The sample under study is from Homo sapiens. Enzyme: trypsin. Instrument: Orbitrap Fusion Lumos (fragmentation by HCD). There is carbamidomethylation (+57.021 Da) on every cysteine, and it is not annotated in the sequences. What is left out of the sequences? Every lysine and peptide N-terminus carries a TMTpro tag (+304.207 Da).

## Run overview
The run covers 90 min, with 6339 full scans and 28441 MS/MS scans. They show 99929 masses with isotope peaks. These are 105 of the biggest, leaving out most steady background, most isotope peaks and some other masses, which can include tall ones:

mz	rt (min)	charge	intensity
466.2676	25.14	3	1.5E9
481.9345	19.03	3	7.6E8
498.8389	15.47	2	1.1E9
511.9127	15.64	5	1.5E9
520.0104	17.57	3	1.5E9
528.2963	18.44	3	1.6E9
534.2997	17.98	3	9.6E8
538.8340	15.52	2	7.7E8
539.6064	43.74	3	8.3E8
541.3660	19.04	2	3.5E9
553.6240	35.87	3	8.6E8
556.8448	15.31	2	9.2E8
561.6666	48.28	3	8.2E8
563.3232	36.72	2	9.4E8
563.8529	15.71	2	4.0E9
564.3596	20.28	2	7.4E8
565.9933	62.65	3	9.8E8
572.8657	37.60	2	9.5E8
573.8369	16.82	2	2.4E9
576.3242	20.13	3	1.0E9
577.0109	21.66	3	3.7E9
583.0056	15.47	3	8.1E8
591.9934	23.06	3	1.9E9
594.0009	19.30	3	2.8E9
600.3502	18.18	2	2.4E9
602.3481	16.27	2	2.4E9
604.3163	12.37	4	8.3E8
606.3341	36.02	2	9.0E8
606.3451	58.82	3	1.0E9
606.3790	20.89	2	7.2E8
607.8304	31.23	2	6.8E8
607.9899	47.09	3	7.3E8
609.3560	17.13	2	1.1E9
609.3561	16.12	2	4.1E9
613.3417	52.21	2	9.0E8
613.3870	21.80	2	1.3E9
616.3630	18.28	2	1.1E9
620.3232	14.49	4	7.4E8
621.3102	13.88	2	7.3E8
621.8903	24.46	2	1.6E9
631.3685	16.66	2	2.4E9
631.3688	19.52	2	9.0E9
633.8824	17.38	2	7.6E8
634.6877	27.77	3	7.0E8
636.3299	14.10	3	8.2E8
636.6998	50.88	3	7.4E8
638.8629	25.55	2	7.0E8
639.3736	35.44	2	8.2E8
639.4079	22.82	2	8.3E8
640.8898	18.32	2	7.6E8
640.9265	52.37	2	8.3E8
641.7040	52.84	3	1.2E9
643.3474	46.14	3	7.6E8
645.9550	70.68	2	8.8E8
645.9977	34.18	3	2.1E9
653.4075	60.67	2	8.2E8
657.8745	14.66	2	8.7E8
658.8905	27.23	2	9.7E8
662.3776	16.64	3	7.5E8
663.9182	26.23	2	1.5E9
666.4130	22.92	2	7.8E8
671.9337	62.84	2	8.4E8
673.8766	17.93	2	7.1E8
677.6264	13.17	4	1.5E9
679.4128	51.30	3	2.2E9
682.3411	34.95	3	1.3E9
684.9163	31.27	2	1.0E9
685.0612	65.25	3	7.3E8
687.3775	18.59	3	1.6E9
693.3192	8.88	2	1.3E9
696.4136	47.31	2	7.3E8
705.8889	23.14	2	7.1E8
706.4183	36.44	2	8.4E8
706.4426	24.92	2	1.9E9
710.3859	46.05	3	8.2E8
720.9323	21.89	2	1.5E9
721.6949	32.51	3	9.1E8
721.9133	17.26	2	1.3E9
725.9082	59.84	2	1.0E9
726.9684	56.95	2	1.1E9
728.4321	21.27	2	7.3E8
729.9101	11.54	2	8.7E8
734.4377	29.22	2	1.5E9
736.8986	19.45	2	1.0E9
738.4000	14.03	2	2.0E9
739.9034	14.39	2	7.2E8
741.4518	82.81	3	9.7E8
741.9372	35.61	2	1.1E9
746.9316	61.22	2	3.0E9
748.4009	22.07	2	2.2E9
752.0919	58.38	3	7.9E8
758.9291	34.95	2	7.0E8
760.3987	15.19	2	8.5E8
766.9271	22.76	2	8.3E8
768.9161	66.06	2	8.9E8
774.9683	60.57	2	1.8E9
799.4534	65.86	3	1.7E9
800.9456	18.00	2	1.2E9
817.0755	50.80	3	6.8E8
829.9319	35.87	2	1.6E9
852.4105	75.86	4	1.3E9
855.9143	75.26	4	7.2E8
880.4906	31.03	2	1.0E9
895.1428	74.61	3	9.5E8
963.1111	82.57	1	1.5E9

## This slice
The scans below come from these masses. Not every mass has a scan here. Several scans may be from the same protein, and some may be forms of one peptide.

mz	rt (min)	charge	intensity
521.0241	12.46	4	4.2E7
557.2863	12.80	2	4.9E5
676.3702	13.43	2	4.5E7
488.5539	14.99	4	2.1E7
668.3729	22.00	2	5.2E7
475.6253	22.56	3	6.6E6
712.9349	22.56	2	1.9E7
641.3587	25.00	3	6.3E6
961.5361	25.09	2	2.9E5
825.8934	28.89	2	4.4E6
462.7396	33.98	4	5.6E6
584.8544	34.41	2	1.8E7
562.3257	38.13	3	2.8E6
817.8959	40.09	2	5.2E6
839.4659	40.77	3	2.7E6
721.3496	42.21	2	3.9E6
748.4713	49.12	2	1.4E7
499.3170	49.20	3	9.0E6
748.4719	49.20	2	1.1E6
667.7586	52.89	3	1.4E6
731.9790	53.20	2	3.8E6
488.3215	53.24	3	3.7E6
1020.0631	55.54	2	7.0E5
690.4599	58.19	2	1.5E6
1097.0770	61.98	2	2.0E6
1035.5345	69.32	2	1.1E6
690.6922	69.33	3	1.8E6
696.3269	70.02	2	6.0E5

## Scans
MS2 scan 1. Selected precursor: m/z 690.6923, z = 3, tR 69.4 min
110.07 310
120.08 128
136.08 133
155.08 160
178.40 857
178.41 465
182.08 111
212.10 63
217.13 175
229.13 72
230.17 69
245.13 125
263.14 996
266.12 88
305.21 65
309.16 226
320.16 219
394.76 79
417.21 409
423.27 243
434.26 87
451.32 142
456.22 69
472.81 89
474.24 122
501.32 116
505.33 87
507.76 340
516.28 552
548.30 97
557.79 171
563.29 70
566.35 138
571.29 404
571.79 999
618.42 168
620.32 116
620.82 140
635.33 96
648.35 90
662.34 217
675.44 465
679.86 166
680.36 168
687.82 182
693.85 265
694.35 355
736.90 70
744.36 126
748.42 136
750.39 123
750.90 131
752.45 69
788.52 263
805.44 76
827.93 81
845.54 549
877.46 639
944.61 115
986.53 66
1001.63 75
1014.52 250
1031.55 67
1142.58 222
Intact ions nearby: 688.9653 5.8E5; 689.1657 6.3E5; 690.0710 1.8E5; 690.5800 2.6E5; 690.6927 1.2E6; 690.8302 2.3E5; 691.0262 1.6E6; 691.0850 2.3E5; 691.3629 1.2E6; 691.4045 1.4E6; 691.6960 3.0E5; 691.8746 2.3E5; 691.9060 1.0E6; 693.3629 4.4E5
Annotation:
y2 263.14
y3 320.16
y4 417.21
y5 474.24
y6 571.29
b1 434.26
b3 548.30
b4 635.33
b5 748.42
b6 877.46
b7 1014.52
b7²⁺ 507.76
b8 1142.58
b8²⁺ 571.79
b9²⁺ 620.32
b10²⁺ 693.85
b11²⁺ 750.39
y2-H2O 245.13
a7 986.53
int. PG 155.08
int. GPG 212.10
int. HQ 266.12
int. PGPG 309.16
immonium H 110.07
immonium F 120.08
whole tag 305.21
b9²⁺ iso1 620.82
b10²⁺ iso1 694.35
b11²⁺ iso1 750.90
Assignment: EGGSLEHQPFLPGPGPF (very high, 99%)
Source protein: Genetic suppressor element 1 (GSE1, Q14687)

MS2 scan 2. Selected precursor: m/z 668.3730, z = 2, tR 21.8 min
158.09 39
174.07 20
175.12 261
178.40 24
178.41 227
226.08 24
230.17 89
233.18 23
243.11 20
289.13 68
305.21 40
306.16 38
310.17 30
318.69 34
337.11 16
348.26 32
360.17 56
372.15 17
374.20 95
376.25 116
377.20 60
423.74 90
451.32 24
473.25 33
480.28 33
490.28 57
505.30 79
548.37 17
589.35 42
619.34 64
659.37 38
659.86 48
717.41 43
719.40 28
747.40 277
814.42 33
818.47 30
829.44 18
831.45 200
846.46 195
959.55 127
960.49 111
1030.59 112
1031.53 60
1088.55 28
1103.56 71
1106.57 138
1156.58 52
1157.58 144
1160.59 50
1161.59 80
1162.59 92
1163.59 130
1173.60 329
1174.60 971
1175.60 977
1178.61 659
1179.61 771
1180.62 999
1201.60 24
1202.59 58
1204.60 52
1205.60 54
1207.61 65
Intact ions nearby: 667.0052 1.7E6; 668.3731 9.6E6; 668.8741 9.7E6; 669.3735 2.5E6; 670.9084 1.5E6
Annotation:
y1 175.12
y2 306.16
y3 377.20
y4 490.28
y5 589.35
y6 717.41
y7 831.45
y8 960.49
b1 376.25
b2 505.30
b3 619.34
b4 747.40
b5 846.46
b6 959.55
b7 1030.59
y1-NH3 158.09
y2-NH3 289.13
y3-NH3 360.17
y4-NH3 473.25
y7-NH3 814.42
b5-NH3 829.44
a1 348.26
a4 719.40
a5 818.47
p-H2O²⁺ 659.37
p-NH3²⁺ 659.86
int. ENQ 372.15
whole tag 305.21
Assignment: AENQVLAMR (very high, 99%)
Source protein: B-cell receptor-associated protein 31 (BCAP31, P51572)

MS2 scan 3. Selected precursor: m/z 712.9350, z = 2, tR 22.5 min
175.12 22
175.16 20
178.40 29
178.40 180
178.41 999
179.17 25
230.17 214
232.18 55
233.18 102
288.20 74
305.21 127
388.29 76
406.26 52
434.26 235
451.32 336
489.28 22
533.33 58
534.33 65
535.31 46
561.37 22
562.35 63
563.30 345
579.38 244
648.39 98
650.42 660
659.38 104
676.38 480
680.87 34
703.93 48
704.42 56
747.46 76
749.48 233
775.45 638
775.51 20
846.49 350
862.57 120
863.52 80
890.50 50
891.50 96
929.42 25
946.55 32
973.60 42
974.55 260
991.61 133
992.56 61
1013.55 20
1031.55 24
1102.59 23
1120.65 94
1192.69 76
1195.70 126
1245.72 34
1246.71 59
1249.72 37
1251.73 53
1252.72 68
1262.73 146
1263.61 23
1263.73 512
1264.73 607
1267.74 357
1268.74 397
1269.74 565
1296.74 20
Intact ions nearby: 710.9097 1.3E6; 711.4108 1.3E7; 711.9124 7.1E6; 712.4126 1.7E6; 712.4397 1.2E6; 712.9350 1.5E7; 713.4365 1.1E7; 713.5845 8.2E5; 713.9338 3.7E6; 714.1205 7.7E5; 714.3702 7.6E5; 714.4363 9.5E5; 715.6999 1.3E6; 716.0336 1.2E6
Annotation:
y1 451.32
y2 579.38
y3 650.42
y4 749.48
y5 862.57
y6 991.61
b1 434.26
b2 563.30
b3 676.38
b4 775.45
b5 846.49
b6 974.55
y2-H2O 561.37
y2-NH3 562.35
y6-H2O 973.60
a1 406.26
a2 535.31
a3 648.39
a4 747.46
a6 946.55
p-H2O²⁺ 703.93
p-NH3²⁺ 704.42
whole tag 305.21
Assignment: EELVAQK (very high, 99%)
Source protein: Genetic suppressor element 1 (GSE1, Q14687)

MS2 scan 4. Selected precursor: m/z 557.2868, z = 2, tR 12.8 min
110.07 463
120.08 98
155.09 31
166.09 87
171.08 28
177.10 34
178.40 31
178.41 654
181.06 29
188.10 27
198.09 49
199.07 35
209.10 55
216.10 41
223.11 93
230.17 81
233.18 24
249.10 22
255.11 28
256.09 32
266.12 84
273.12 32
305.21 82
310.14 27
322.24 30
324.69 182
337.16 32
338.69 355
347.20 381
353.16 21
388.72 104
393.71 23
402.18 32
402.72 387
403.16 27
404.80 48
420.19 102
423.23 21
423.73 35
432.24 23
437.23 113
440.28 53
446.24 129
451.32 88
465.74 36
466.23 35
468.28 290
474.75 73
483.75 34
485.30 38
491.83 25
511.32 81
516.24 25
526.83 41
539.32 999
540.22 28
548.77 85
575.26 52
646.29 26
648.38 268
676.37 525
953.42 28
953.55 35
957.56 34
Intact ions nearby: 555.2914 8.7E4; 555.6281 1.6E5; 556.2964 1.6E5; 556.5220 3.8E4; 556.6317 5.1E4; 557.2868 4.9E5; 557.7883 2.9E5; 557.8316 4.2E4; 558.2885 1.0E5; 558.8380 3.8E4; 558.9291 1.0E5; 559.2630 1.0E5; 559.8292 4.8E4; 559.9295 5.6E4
Annotation:
y1 166.09
y2 223.11
y3 310.14
y5 575.26
y6 646.29
b1 468.28
b2 539.32
b3 676.37
b4²⁺ 402.72
b5²⁺ 446.24
b6²⁺ 474.75
y4-H2O 420.19
b4-H2O²⁺ 393.71
b5-H2O²⁺ 437.23
b6-H2O²⁺ 465.74
b6-NH3²⁺ 466.23
a1 440.28
a2 511.32
a3 648.38
p-NH3²⁺ 548.77
int. QS-CO 188.10
int. QS-H2O 198.09
int. AH 209.10
int. QS 216.10
int. QSG-H2O 255.11
int. HQ 266.12
int. QSG 273.12
int. AHQ 337.16
int. HQS 353.16
immonium H 110.07
immonium F 120.08
whole tag 305.21
Assignment: YAHQSGF (high, 95%)
Source protein: Isoleucine--tRNA ligase, cytoplasmic (IARS1, P41252)

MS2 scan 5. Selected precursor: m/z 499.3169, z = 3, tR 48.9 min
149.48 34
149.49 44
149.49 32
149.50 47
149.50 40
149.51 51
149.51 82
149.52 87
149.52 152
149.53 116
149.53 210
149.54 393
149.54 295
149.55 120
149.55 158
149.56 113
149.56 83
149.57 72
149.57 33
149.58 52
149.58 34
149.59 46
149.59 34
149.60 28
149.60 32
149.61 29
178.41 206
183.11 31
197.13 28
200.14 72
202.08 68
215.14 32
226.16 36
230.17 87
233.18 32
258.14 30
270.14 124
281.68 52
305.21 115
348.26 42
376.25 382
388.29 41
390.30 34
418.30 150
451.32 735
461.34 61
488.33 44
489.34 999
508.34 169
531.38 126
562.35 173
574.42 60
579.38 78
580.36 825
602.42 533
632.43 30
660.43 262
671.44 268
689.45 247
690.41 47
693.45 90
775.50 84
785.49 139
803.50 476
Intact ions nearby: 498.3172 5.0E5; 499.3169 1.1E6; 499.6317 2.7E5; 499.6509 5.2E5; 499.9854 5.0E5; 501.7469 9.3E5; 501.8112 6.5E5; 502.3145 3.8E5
Annotation:
y1 451.32
y1²⁺ 226.16
y2 580.36
y3 693.45
b1 376.25
b2 489.34
b3 602.42
b4 689.45
b5 803.50
y2-H2O 562.35
y2-H2O²⁺ 281.68
b4-H2O 671.44
b5-H2O 785.49
a1 348.26
a2 461.34
a3 574.42
a5 775.50
int. SN 202.08
whole tag 305.21
Assignment: ALLSNIEK (very high, 99%)
Source protein: Phosphoribosyltransferase domain-containing protein 1 (PRTFDC1, Q9NRG1)

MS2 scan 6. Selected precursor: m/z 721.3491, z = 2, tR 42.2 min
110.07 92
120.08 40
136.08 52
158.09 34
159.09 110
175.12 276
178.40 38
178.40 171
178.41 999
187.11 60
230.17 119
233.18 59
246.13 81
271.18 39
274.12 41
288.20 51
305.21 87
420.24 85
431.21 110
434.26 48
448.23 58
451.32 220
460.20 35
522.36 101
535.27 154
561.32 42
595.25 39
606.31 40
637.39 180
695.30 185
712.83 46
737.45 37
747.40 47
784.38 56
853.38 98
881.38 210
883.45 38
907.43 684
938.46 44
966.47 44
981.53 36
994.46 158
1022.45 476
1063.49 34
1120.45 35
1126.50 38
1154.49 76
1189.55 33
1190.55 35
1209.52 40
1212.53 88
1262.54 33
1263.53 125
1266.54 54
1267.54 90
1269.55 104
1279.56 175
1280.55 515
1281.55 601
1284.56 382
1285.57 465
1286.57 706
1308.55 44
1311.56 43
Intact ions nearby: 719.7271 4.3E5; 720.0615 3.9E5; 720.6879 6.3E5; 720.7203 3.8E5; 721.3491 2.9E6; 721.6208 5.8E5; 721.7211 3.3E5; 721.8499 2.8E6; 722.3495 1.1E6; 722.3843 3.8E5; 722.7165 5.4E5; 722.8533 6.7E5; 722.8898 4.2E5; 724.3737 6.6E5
Annotation:
y1 175.12
y2 288.20
y3 448.23
y4 561.32
y5 747.40
y6 907.43
y7 1022.45
b1 420.24
b2 535.27
b3 695.30
b4 881.38
b5 994.46
b6 1154.49
y1-NH3 158.09
y2-NH3 271.18
y3-NH3 431.21
a4 853.38
a5 966.47
a6 1126.50
p-NH3²⁺ 712.83
int. CWI 460.20
immonium W 159.09
whole tag 305.21
Assignment: DDCWICIR (very high, 99%)
Source protein: Cytochrome b5 reductase 4 (CYB5R4, Q7L1T6)

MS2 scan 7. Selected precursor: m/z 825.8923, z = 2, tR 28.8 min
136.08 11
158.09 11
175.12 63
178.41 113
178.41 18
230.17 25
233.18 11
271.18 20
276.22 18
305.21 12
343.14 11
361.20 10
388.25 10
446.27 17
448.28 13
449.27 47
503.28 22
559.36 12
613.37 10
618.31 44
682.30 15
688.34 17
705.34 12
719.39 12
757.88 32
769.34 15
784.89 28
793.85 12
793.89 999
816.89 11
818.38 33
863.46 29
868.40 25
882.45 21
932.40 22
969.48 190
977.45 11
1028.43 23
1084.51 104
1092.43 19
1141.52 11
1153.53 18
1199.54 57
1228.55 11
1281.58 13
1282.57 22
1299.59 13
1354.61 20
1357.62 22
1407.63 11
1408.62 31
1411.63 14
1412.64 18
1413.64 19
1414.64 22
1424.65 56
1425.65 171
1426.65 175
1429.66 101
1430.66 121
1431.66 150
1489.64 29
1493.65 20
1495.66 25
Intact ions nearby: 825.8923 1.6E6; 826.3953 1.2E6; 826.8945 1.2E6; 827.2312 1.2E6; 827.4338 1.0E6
Annotation:
y1 175.12
y4 446.27
y5 559.36
y6 719.39
y7 882.45
y8 969.48
y9 1084.51
y10 1199.54
b3 682.30
b4 769.34
b5 932.40
b6 1092.43
y1-NH3 158.09
y2-NH3 271.18
b2-CH4SO 503.28
b3-CH4SO 618.31
b4-CH4SO 705.34
b5-CH4SO 868.40
b6-CH4SO 1028.43
b7-CH4SO 1141.52
b8-CH4SO 1228.55
b9-CH4SO 1299.59
p-CH4SO²⁺ 793.89
p-H2O²⁺ 816.89
immonium Y 136.08
whole tag 305.21
Assignment: M[Oxidation]DDSYCLSALR (very high, 99%)
Source protein: Genetic suppressor element 1 (GSE1, Q14687)

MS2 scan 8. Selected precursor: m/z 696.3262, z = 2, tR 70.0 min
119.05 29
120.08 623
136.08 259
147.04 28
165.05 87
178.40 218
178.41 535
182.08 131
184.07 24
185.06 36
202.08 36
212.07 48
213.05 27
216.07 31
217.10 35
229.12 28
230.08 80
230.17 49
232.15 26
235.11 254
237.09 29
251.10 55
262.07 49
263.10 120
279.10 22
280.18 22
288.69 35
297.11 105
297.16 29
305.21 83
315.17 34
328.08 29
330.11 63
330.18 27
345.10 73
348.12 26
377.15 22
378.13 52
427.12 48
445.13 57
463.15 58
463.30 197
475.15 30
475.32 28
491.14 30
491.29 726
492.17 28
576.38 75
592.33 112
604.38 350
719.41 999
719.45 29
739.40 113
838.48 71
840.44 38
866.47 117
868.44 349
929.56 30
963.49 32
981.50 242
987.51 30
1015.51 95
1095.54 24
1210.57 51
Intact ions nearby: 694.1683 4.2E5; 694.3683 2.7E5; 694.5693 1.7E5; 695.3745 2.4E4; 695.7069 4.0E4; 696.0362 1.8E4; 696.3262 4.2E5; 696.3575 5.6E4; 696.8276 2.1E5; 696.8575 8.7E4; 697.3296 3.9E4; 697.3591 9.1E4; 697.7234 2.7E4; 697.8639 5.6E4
Annotation:
y1 182.08
y2 297.11
b1 491.29
b2 604.38
b3 719.41
b4 866.47
b5 981.50
b6 1095.54
b7 1210.57
y2-H2O 279.10
b5-H2O 963.49
a1 463.30
a2 576.38
a4 838.48
int. DN-CO 202.08
int. ID 229.12
int. DN 230.08
int. DF-CO 235.11
int. DF 263.10
int. DND 345.10
int. FDN 377.15
int. DFD 378.13
int. DFDN 492.17
immonium F 120.08
immonium Y 136.08
whole tag 305.21
Assignment: WIDFDNDY (very high, 99%)
Source protein: Isoleucine--tRNA ligase, cytoplasmic (IARS1, P41252)

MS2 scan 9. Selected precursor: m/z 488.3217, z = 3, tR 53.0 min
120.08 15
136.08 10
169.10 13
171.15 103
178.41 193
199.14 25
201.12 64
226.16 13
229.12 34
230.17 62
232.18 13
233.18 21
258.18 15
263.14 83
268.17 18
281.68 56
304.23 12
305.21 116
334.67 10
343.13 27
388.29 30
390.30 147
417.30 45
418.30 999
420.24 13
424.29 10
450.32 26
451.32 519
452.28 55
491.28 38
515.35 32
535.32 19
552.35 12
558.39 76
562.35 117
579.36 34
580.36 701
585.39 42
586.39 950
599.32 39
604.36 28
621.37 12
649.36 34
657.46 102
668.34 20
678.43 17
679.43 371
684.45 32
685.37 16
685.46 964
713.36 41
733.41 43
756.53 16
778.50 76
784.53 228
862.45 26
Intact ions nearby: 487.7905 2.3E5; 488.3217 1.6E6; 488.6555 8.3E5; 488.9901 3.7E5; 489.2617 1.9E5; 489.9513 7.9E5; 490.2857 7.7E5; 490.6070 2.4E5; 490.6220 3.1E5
Annotation:
y1 451.32
y1²⁺ 226.16
y2 580.36
y3 679.43
y4 778.50
b1 418.30
b2 515.35
b3 586.39
b4 685.46
b5 784.53
y2-H2O 562.35
y2-H2O²⁺ 281.68
a1 390.30
a3 558.39
a4 657.46
a5 756.53
int. PA 169.10
int. VV-CO 171.15
int. VV 199.14
int. VE-CO 201.12
int. VE 229.12
int. PAV 268.17
whole tag 305.21
Assignment: IPAVVVEK (very high, 99%)
Source protein: Cytoplasmic dynein 1 light intermediate chain 1 (DYNC1LI1, Q9Y6G9)

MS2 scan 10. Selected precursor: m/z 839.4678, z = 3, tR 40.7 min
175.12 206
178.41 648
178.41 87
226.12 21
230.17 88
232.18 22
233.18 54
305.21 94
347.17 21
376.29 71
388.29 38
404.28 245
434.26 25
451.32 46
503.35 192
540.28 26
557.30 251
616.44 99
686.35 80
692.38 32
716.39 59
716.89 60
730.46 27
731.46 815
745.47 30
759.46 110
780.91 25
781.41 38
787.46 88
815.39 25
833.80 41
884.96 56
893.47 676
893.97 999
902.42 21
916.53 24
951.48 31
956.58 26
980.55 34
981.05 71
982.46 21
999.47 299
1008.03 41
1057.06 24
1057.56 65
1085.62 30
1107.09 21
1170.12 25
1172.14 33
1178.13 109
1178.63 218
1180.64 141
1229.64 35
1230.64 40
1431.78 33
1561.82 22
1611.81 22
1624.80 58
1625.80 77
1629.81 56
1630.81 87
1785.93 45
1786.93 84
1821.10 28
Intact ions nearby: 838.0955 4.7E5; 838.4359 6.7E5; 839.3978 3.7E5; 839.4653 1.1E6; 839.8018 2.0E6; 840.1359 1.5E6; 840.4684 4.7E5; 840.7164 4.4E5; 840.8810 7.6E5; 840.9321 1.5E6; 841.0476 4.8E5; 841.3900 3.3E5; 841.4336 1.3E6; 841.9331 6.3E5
Annotation:
y1 175.12
y3 347.17
y5 557.30
y6 686.35
y7 815.39
y8 902.42
y9 999.47
y10 1431.78
y10²⁺ 716.39
y11²⁺ 780.91
y13 1785.93
y13²⁺ 893.47
y16²⁺ 1057.06
b1 404.28
b2 503.35
b3 616.44
b4 731.46
b6 956.58
b7 1085.62
b8²⁺ 759.46
b12²⁺ 980.55
y5-NH3 540.28
y9-NH3 982.46
y13-NH3²⁺ 884.96
a1 376.29
p-NH3³⁺ 833.80
int. PQ 226.12
int. PQEK 787.46
whole tag 305.21
y10²⁺ iso1 716.89
y11²⁺ iso1 781.41
y13²⁺ iso1 893.97
b12²⁺ iso1 981.05
y13 iso1 1786.93
Assignment: VVIDPQEKPSEEPLGDR (very high, 99%)
Source protein: 3'-5' RNA nuclease TATDN2 (TATDN2, Q93075)

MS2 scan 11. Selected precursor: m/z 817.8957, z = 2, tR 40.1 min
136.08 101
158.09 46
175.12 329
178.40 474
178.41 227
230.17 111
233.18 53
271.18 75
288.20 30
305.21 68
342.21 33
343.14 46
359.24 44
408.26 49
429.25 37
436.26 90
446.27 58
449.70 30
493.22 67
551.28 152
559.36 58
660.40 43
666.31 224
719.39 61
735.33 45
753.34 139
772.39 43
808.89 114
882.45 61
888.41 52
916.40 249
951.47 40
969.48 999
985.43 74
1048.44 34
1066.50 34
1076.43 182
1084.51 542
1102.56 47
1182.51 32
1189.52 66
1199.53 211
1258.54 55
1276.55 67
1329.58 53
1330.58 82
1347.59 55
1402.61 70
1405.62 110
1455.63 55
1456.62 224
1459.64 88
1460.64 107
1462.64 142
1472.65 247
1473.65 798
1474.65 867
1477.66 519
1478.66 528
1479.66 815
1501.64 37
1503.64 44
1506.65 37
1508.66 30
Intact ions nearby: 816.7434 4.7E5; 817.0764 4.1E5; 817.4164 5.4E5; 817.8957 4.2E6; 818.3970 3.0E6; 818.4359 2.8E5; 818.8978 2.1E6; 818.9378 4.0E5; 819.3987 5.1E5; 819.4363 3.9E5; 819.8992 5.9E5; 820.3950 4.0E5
Against scan 7, this peptide measures about 15.99 Da lighter. Shared peaks include that scan's y1, y4, y5, y6, y7, y8, y9 and y10. Shifted by that mass: that scan's b3 to 666.31, b4 to 753.34, b5 to 916.40, b6 to 1076.43.
Annotation:
y1 175.12
y2 288.20
y3 359.24
y4 446.27
y5 559.36
y6 719.39
y7 882.45
y8 969.48
y9 1084.51
y10 1199.53
b1 436.26
b2 551.28
b3 666.31
b4 753.34
b5 916.40
b6 1076.43
b7 1189.52
b8 1276.55
b9 1347.59
y1-NH3 158.09
y2-NH3 271.18
y3-NH3 342.21
y4-NH3 429.25
y8-H2O 951.47
y9-H2O 1066.50
y10-NH3 1182.51
b4-H2O 735.33
b8-H2O 1258.54
b9-H2O 1329.58
a1 408.26
a5 888.41
a6 1048.44
p-H2O²⁺ 808.89
immonium Y 136.08
whole tag 305.21
b9-H2O iso1 1330.58
Assignment: MDDSYCLSALR (very high, 99%)
Source protein: Genetic suppressor element 1 (GSE1, Q14687)

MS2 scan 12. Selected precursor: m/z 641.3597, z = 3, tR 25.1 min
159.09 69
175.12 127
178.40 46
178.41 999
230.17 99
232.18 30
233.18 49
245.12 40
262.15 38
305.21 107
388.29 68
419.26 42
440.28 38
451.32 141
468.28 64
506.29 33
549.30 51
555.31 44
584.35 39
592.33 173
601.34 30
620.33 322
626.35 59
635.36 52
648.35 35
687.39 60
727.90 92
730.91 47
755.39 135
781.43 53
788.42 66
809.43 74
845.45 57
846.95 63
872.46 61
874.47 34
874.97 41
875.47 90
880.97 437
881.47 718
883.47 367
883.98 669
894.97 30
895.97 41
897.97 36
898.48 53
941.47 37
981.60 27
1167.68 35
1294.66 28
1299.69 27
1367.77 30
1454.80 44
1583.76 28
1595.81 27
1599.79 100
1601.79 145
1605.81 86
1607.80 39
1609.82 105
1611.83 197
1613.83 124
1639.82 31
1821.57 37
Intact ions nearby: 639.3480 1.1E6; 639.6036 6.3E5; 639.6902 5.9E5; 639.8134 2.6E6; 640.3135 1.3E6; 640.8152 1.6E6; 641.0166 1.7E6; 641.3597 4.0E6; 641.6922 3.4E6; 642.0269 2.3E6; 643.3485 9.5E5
Annotation:
y1 175.12
y2 262.15
y5 549.30
y6 981.60
y7 1167.68
y7²⁺ 584.35
y9 1367.77
y10 1454.80
y10²⁺ 727.90
b1 468.28
b2 555.31
b3 626.35
b4 755.39
b5 941.47
b6²⁺ 687.39
b7²⁺ 730.91
b8²⁺ 781.43
y2-NH3 245.12
a1 440.28
p-H2O³⁺ 635.36
immonium W 159.09
whole tag 305.21
Assignment: YSAEWKSTVSR (very high, 99%)
Source protein: Isoleucine--tRNA ligase, cytoplasmic (IARS1, P41252)

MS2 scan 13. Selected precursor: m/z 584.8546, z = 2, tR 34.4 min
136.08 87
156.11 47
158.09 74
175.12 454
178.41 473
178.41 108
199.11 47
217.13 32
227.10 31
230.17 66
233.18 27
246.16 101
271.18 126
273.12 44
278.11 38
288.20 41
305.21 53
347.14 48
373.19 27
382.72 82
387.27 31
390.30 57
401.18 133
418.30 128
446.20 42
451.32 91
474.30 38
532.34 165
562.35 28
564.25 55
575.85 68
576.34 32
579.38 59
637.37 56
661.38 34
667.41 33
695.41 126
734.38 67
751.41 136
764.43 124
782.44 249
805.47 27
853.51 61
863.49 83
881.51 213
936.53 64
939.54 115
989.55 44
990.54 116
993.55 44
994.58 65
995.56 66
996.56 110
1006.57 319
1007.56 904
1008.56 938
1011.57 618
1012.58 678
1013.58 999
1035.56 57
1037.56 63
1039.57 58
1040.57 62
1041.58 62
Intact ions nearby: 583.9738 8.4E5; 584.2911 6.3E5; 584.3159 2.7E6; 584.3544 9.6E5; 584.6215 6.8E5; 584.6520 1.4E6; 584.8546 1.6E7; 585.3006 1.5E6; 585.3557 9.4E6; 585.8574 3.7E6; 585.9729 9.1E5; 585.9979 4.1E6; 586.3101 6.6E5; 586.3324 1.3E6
Annotation:
y1 175.12
y2 288.20
y3 387.27
y4 474.30
y5 637.37
y6 751.41
b1 418.30
b2 532.34
b3 695.41
b4 782.44
b5 881.51
b6 994.58
y1-NH3 158.09
y2-NH3 271.18
y6-NH3 734.38
b4-H2O 764.43
b5-H2O 863.49
a1 390.30
a3 667.41
a5 853.51
p-H2O²⁺ 575.85
p-NH3²⁺ 576.34
immonium Y 136.08
whole tag 305.21
Assignment: INYSVLR (very high, 99%)
Source protein: Transcription factor IIIB 90 kDa subunit (BRF1, Q92994)

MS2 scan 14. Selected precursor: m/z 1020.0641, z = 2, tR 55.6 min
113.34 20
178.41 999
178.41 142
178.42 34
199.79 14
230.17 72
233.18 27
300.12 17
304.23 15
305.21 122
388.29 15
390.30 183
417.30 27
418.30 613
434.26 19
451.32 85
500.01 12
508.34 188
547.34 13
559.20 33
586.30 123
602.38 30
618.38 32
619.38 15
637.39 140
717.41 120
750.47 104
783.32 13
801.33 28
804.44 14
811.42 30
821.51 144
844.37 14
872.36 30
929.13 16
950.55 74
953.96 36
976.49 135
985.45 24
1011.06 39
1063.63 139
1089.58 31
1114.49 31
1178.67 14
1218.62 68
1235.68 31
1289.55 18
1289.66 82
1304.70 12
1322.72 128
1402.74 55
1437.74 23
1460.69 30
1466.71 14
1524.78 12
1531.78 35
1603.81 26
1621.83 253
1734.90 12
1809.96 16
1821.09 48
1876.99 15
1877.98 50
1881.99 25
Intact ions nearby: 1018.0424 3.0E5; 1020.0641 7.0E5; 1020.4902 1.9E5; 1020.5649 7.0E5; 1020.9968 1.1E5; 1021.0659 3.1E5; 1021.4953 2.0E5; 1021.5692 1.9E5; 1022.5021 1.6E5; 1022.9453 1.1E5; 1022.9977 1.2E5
Annotation:
y1 451.32
y2 508.34
y3 637.39
y4 750.47
y5 821.51
y6 950.55
y7 1063.63
y8 1178.67
y9 1235.68
y10 1322.72
y11 1437.74
y12 1524.78
y13 1621.83
y13²⁺ 811.42
b1 418.30
b3 602.38
b4 717.41
b5 804.44
b7 976.49
b8 1089.58
b9 1218.62
b10 1289.66
b11 1402.74
b12 1531.78
y3-H2O 619.38
y10-H2O 1304.70
y13-H2O 1603.81
a1 390.30
p-H2O²⁺ 1011.06
int. PSD 300.12
int. PSDSGD 559.20
whole tag 305.21
Assignment: LPSDSGDLEALEGK (very high, 99%)
Source protein: Ribosome quality control complex subunit NEMF (NEMF, O60524)

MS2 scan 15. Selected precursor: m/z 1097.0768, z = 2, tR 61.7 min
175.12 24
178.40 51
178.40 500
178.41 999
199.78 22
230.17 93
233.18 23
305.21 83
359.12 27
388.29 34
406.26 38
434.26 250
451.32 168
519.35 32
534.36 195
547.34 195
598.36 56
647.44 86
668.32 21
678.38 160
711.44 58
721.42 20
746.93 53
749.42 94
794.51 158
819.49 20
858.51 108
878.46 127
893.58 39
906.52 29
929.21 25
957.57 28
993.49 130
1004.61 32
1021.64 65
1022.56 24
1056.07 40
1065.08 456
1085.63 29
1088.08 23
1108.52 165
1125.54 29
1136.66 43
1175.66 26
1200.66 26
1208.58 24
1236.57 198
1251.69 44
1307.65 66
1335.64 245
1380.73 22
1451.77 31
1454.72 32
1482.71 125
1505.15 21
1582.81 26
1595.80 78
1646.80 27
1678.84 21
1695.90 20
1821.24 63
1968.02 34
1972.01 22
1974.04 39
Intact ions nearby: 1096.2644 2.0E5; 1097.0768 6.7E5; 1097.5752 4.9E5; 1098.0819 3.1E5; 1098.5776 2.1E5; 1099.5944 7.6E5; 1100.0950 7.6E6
Annotation:
y1 451.32
y2 598.36
y3 711.44
y4 858.51
y5 957.57
y6 1085.63
y7 1200.66
y11 1646.80
b1 434.26
b2 547.34
b3 678.38
b4 749.42
b5 878.46
b6 993.49
b7 1108.52
b8 1236.57
b9 1335.64
b10 1482.71
b11 1595.80
y2-CH4SO 534.36
y3-CH4SO 647.44
y4-CH4SO 794.51
y5-CH4SO 893.58
y6-CH4SO 1021.64
y7-CH4SO 1136.66
y8-CH4SO 1251.69
y9-CH4SO 1380.73
y10-CH4SO 1451.77
y11-CH4SO 1582.81
y12-CH4SO 1695.90
b12-CH4SO 1678.84
a1 406.26
a2 519.35
a4 721.42
a8 1208.58
a9 1307.65
a10 1454.72
p-CH4SO²⁺ 1065.08
int. DDQ 359.12
whole tag 305.21
Assignment: EIMAEDDQVFLM[Oxidation]K (very high, 99%)
Source protein: Cytoplasmic dynein 1 light intermediate chain 1 (DYNC1LI1, Q9Y6G9)

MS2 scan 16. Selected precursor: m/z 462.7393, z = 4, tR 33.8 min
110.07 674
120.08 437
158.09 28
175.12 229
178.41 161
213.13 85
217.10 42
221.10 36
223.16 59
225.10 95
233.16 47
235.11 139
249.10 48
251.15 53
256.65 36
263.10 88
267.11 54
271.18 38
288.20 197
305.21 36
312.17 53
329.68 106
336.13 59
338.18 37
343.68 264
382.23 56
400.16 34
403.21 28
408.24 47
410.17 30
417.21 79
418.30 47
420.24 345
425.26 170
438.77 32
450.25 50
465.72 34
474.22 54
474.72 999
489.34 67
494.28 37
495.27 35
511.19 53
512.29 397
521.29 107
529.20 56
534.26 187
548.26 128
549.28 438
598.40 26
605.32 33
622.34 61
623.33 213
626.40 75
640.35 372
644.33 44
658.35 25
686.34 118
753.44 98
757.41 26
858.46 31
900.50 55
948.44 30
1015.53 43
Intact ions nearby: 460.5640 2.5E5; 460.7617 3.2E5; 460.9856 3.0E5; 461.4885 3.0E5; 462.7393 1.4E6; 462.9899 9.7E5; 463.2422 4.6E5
Annotation:
y1 175.12
y2 288.20
y3 425.26
y3²⁺ 213.13
y4 512.29
y4²⁺ 256.65
y5 640.35
y6 753.44
y7 900.50
y8 1015.53
b1 420.24
b2 549.28
b3 686.34
b3²⁺ 343.68
b4²⁺ 417.21
b5 948.44
b5²⁺ 474.72
b6²⁺ 548.26
y1-NH3 158.09
y2-NH3 271.18
y3-NH3 408.24
y4-H2O 494.28
y4-NH3 495.27
y5-H2O 622.34
y5-NH3 623.33
y5-NH3²⁺ 312.17
b5-H2O²⁺ 465.72
a2 521.29
a3 658.35
int. HI-CO 223.16
int. SH 225.10
int. FD-CO 235.11
int. EH-H2O 249.10
int. HI 251.15
int. FD 263.10
int. EH 267.11
int. SHI 338.18
int. HFD 400.16
int. FDF 410.17
int. EHFD 529.20
immonium H 110.07
immonium F 120.08
whole tag 305.21
Assignment: DEHFDFIQSHIR (very high, 99%)
Source protein: Cytoplasmic dynein 1 light intermediate chain 1 (DYNC1LI1, Q9Y6G9)

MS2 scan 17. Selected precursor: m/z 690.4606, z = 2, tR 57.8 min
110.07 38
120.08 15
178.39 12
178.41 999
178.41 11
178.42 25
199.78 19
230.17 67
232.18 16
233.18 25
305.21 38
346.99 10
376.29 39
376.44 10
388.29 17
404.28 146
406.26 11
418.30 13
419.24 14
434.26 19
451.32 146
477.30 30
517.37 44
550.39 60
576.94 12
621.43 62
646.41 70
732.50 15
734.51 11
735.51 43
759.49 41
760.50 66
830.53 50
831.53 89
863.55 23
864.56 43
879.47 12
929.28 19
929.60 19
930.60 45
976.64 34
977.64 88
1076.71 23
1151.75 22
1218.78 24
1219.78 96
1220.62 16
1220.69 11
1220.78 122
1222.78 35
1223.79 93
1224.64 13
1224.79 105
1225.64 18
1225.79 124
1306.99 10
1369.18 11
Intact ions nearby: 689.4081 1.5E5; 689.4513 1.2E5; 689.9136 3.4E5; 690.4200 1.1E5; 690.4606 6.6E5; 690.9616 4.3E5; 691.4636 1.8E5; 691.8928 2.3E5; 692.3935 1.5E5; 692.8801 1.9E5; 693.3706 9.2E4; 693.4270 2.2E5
Annotation:
y1 451.32
y2 550.39
y3 621.43
y4 734.51
y5 863.55
y6 976.64
b1 404.28
b2 517.37
b3 646.41
b4 759.49
b5 830.53
b6 929.60
a1 376.29
whole tag 305.21
Assignment: VIELAVK (very high, 99%)
Source protein: Oxidoreductase NAD-binding domain-containing protein 1 (OXNAD1, Q96HP4)

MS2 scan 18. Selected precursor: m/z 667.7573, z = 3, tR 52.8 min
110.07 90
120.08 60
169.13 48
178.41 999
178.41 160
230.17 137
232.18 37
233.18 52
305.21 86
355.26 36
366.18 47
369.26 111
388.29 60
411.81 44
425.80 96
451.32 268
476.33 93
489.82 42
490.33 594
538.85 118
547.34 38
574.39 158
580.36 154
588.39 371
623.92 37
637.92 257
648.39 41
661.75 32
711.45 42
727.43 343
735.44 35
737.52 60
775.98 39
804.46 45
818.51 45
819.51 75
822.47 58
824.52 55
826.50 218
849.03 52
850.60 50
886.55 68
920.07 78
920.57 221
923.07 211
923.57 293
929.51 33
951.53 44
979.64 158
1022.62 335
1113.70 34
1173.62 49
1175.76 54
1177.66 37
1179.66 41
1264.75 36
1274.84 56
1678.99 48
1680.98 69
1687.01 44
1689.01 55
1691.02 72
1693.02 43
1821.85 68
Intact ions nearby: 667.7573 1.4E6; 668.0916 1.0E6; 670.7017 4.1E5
Annotation:
y1 451.32
y2 580.36
y3 727.43
y4 826.50
y6 1022.62
y8 1264.75
b1 737.52
b1²⁺ 369.26
b2 850.60
b2²⁺ 425.80
b3 979.64
b3²⁺ 490.33
b4²⁺ 538.85
b5 1175.76
b5²⁺ 588.39
b6 1274.84
b6²⁺ 637.92
b7²⁺ 711.45
b8²⁺ 775.98
p-H2O³⁺ 661.75
immonium F 120.08
whole tag 305.21
Assignment: KLEPVVFEK (very high, 99%)
Source protein: Stromal membrane-associated protein 2 (SMAP2, Q8WU79)

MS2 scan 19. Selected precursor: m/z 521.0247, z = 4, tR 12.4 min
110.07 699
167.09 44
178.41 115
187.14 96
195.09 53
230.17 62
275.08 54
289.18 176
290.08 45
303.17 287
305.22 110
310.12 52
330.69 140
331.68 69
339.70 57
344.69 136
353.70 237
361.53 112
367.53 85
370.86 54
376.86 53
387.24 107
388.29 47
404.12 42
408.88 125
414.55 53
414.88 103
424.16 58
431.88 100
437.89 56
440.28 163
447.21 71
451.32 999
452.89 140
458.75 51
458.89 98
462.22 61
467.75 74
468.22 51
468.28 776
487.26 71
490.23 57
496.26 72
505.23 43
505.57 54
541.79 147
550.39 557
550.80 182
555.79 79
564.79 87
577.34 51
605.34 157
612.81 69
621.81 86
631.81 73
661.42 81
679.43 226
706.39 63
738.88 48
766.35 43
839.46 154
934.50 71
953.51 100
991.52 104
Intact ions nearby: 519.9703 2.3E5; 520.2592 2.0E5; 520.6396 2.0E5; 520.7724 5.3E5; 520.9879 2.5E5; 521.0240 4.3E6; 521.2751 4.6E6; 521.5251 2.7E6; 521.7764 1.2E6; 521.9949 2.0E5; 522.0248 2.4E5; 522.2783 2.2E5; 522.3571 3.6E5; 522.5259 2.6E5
Annotation: nothing assigned
Assignment: none found

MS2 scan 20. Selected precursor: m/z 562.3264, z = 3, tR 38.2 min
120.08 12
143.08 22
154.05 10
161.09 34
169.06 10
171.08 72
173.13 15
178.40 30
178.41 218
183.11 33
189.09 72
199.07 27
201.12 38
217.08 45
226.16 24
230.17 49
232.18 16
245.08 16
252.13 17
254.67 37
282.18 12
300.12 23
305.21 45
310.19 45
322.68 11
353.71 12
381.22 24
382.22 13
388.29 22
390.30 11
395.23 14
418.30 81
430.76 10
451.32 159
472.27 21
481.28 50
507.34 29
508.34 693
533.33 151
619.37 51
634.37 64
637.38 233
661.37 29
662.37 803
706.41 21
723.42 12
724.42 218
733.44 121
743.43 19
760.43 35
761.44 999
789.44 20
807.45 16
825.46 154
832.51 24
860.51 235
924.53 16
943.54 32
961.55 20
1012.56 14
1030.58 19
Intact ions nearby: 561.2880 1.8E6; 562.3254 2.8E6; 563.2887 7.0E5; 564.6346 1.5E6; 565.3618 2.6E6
Annotation:
y1 451.32
y1²⁺ 226.16
y2 508.34
y2²⁺ 254.67
y3 637.38
y4 724.42
y5 825.46
y6 924.53
b1 418.30
b2 533.33
b3 662.37
b4 761.44
b5 860.51
b6 961.55
y3-H2O 619.37
y3-H2O²⁺ 310.19
y4-H2O 706.41
y4-H2O²⁺ 353.71
y5-H2O 807.45
b4-H2O 743.43
b6-H2O 943.54
b7-H2O 1030.58
a1 390.30
a3 634.37
a4 733.44
a5 832.51
int. TS-CO 161.09
int. TS-H2O 171.08
int. VT-CO 173.13
int. VT-H2O 183.11
int. TS 189.09
int. SE-H2O 199.07
int. VT 201.12
int. SE 217.08
int. DE 245.08
whole tag 305.21
Assignment: LDEVVTSEGK (very high, 99%)
Source protein: Lysine-specific demethylase 4C (KDM4C, Q9H3R0)

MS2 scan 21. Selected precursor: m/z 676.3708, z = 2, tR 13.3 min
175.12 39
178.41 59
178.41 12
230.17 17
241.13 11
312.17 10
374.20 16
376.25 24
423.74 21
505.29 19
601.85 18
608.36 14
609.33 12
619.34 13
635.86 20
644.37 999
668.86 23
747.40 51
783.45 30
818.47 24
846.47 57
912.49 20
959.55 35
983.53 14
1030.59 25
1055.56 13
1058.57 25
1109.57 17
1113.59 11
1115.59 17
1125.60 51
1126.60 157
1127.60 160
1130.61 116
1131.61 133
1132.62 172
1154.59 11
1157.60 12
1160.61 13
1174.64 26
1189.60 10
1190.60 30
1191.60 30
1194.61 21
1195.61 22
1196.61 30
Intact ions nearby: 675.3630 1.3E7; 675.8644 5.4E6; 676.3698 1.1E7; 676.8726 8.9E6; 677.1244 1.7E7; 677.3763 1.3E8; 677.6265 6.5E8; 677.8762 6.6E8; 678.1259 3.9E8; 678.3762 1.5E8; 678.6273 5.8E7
Against scan 2, the neutral mass is about 16.00 Da heavier. Recurring here: that scan's b1, b2, b3, b4, b5, b6, b7 and y1.
Annotation:
y1 175.12
b1 376.25
b2 505.29
b3 619.34
b4 747.40
b5 846.47
b6 959.55
b7 1030.59
y7-CH4SO 783.45
y8-CH4SO 912.49
a5 818.47
p-CH4SO²⁺ 644.37
Assignment: AENQVLAM[Oxidation]R (high, 90%)
Source protein: B-cell receptor-associated protein 31 (BCAP31, P51572)

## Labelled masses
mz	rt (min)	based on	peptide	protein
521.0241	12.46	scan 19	unknown	-
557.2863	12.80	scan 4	YAHQSGF	IARS1
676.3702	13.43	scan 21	AENQVLAM[Oxidation]R	BCAP31
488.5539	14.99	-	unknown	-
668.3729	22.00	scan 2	AENQVLAMR	BCAP31
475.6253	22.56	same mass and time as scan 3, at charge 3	EELVAQK	GSE1
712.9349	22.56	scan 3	EELVAQK	GSE1
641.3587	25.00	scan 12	YSAEWKSTVSR	IARS1
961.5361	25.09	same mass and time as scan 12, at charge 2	YSAEWKSTVSR	IARS1
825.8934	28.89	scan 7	M[Oxidation]DDSYCLSALR	GSE1
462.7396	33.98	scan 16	DEHFDFIQSHIR	DYNC1LI1
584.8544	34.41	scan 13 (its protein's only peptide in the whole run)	INYSVLR	BRF1 (rests on one peptide)
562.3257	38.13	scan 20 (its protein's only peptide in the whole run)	LDEVVTSEGK	KDM4C (rests on one peptide)
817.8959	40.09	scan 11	MDDSYCLSALR	GSE1
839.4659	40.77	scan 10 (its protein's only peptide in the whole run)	VVIDPQEKPSEEPLGDR	TATDN2 (rests on one peptide)
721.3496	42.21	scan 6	DDCWICIR	CYB5R4
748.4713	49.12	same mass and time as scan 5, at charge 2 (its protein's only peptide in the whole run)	ALLSNIEK	PRTFDC1 (rests on one peptide)
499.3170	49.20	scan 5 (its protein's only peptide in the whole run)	ALLSNIEK	PRTFDC1 (rests on one peptide)
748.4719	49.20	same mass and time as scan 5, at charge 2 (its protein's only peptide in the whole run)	ALLSNIEK	PRTFDC1 (rests on one peptide)
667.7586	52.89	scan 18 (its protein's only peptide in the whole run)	KLEPVVFEK	SMAP2 (rests on one peptide)
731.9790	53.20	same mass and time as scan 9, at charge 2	IPAVVVEK	DYNC1LI1
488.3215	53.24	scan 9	IPAVVVEK	DYNC1LI1
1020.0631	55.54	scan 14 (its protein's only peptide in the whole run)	LPSDSGDLEALEGK	NEMF (rests on one peptide)
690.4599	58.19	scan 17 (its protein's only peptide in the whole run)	VIELAVK	OXNAD1 (rests on one peptide)
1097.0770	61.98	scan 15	EIMAEDDQVFLM[Oxidation]K	DYNC1LI1
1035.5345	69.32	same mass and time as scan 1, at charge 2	EGGSLEHQPFLPGPGPF	GSE1
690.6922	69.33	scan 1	EGGSLEHQPFLPGPGPF	GSE1
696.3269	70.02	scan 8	WIDFDNDY	IARS1

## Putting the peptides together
- Scans 1, 3, 7 and 11: 3 peptides of Genetic suppressor element 1 (GSE1, Q14687). These scans cover residues 267-277, 658-674 and 808-814 of its 1217 residues.
- Scans 4, 8 and 12: 3 peptides of Isoleucine--tRNA ligase, cytoplasmic (IARS1, P41252). These scans cover residues 71-77, 127-137 and 141-148 of its 1262 residues.
- Scans 9, 15 and 16: 3 peptides of Cytoplasmic dynein 1 light intermediate chain 1 (DYNC1LI1, Q9Y6G9). These scans cover residues 261-272, 311-318 and 366-378 of its 523 residues.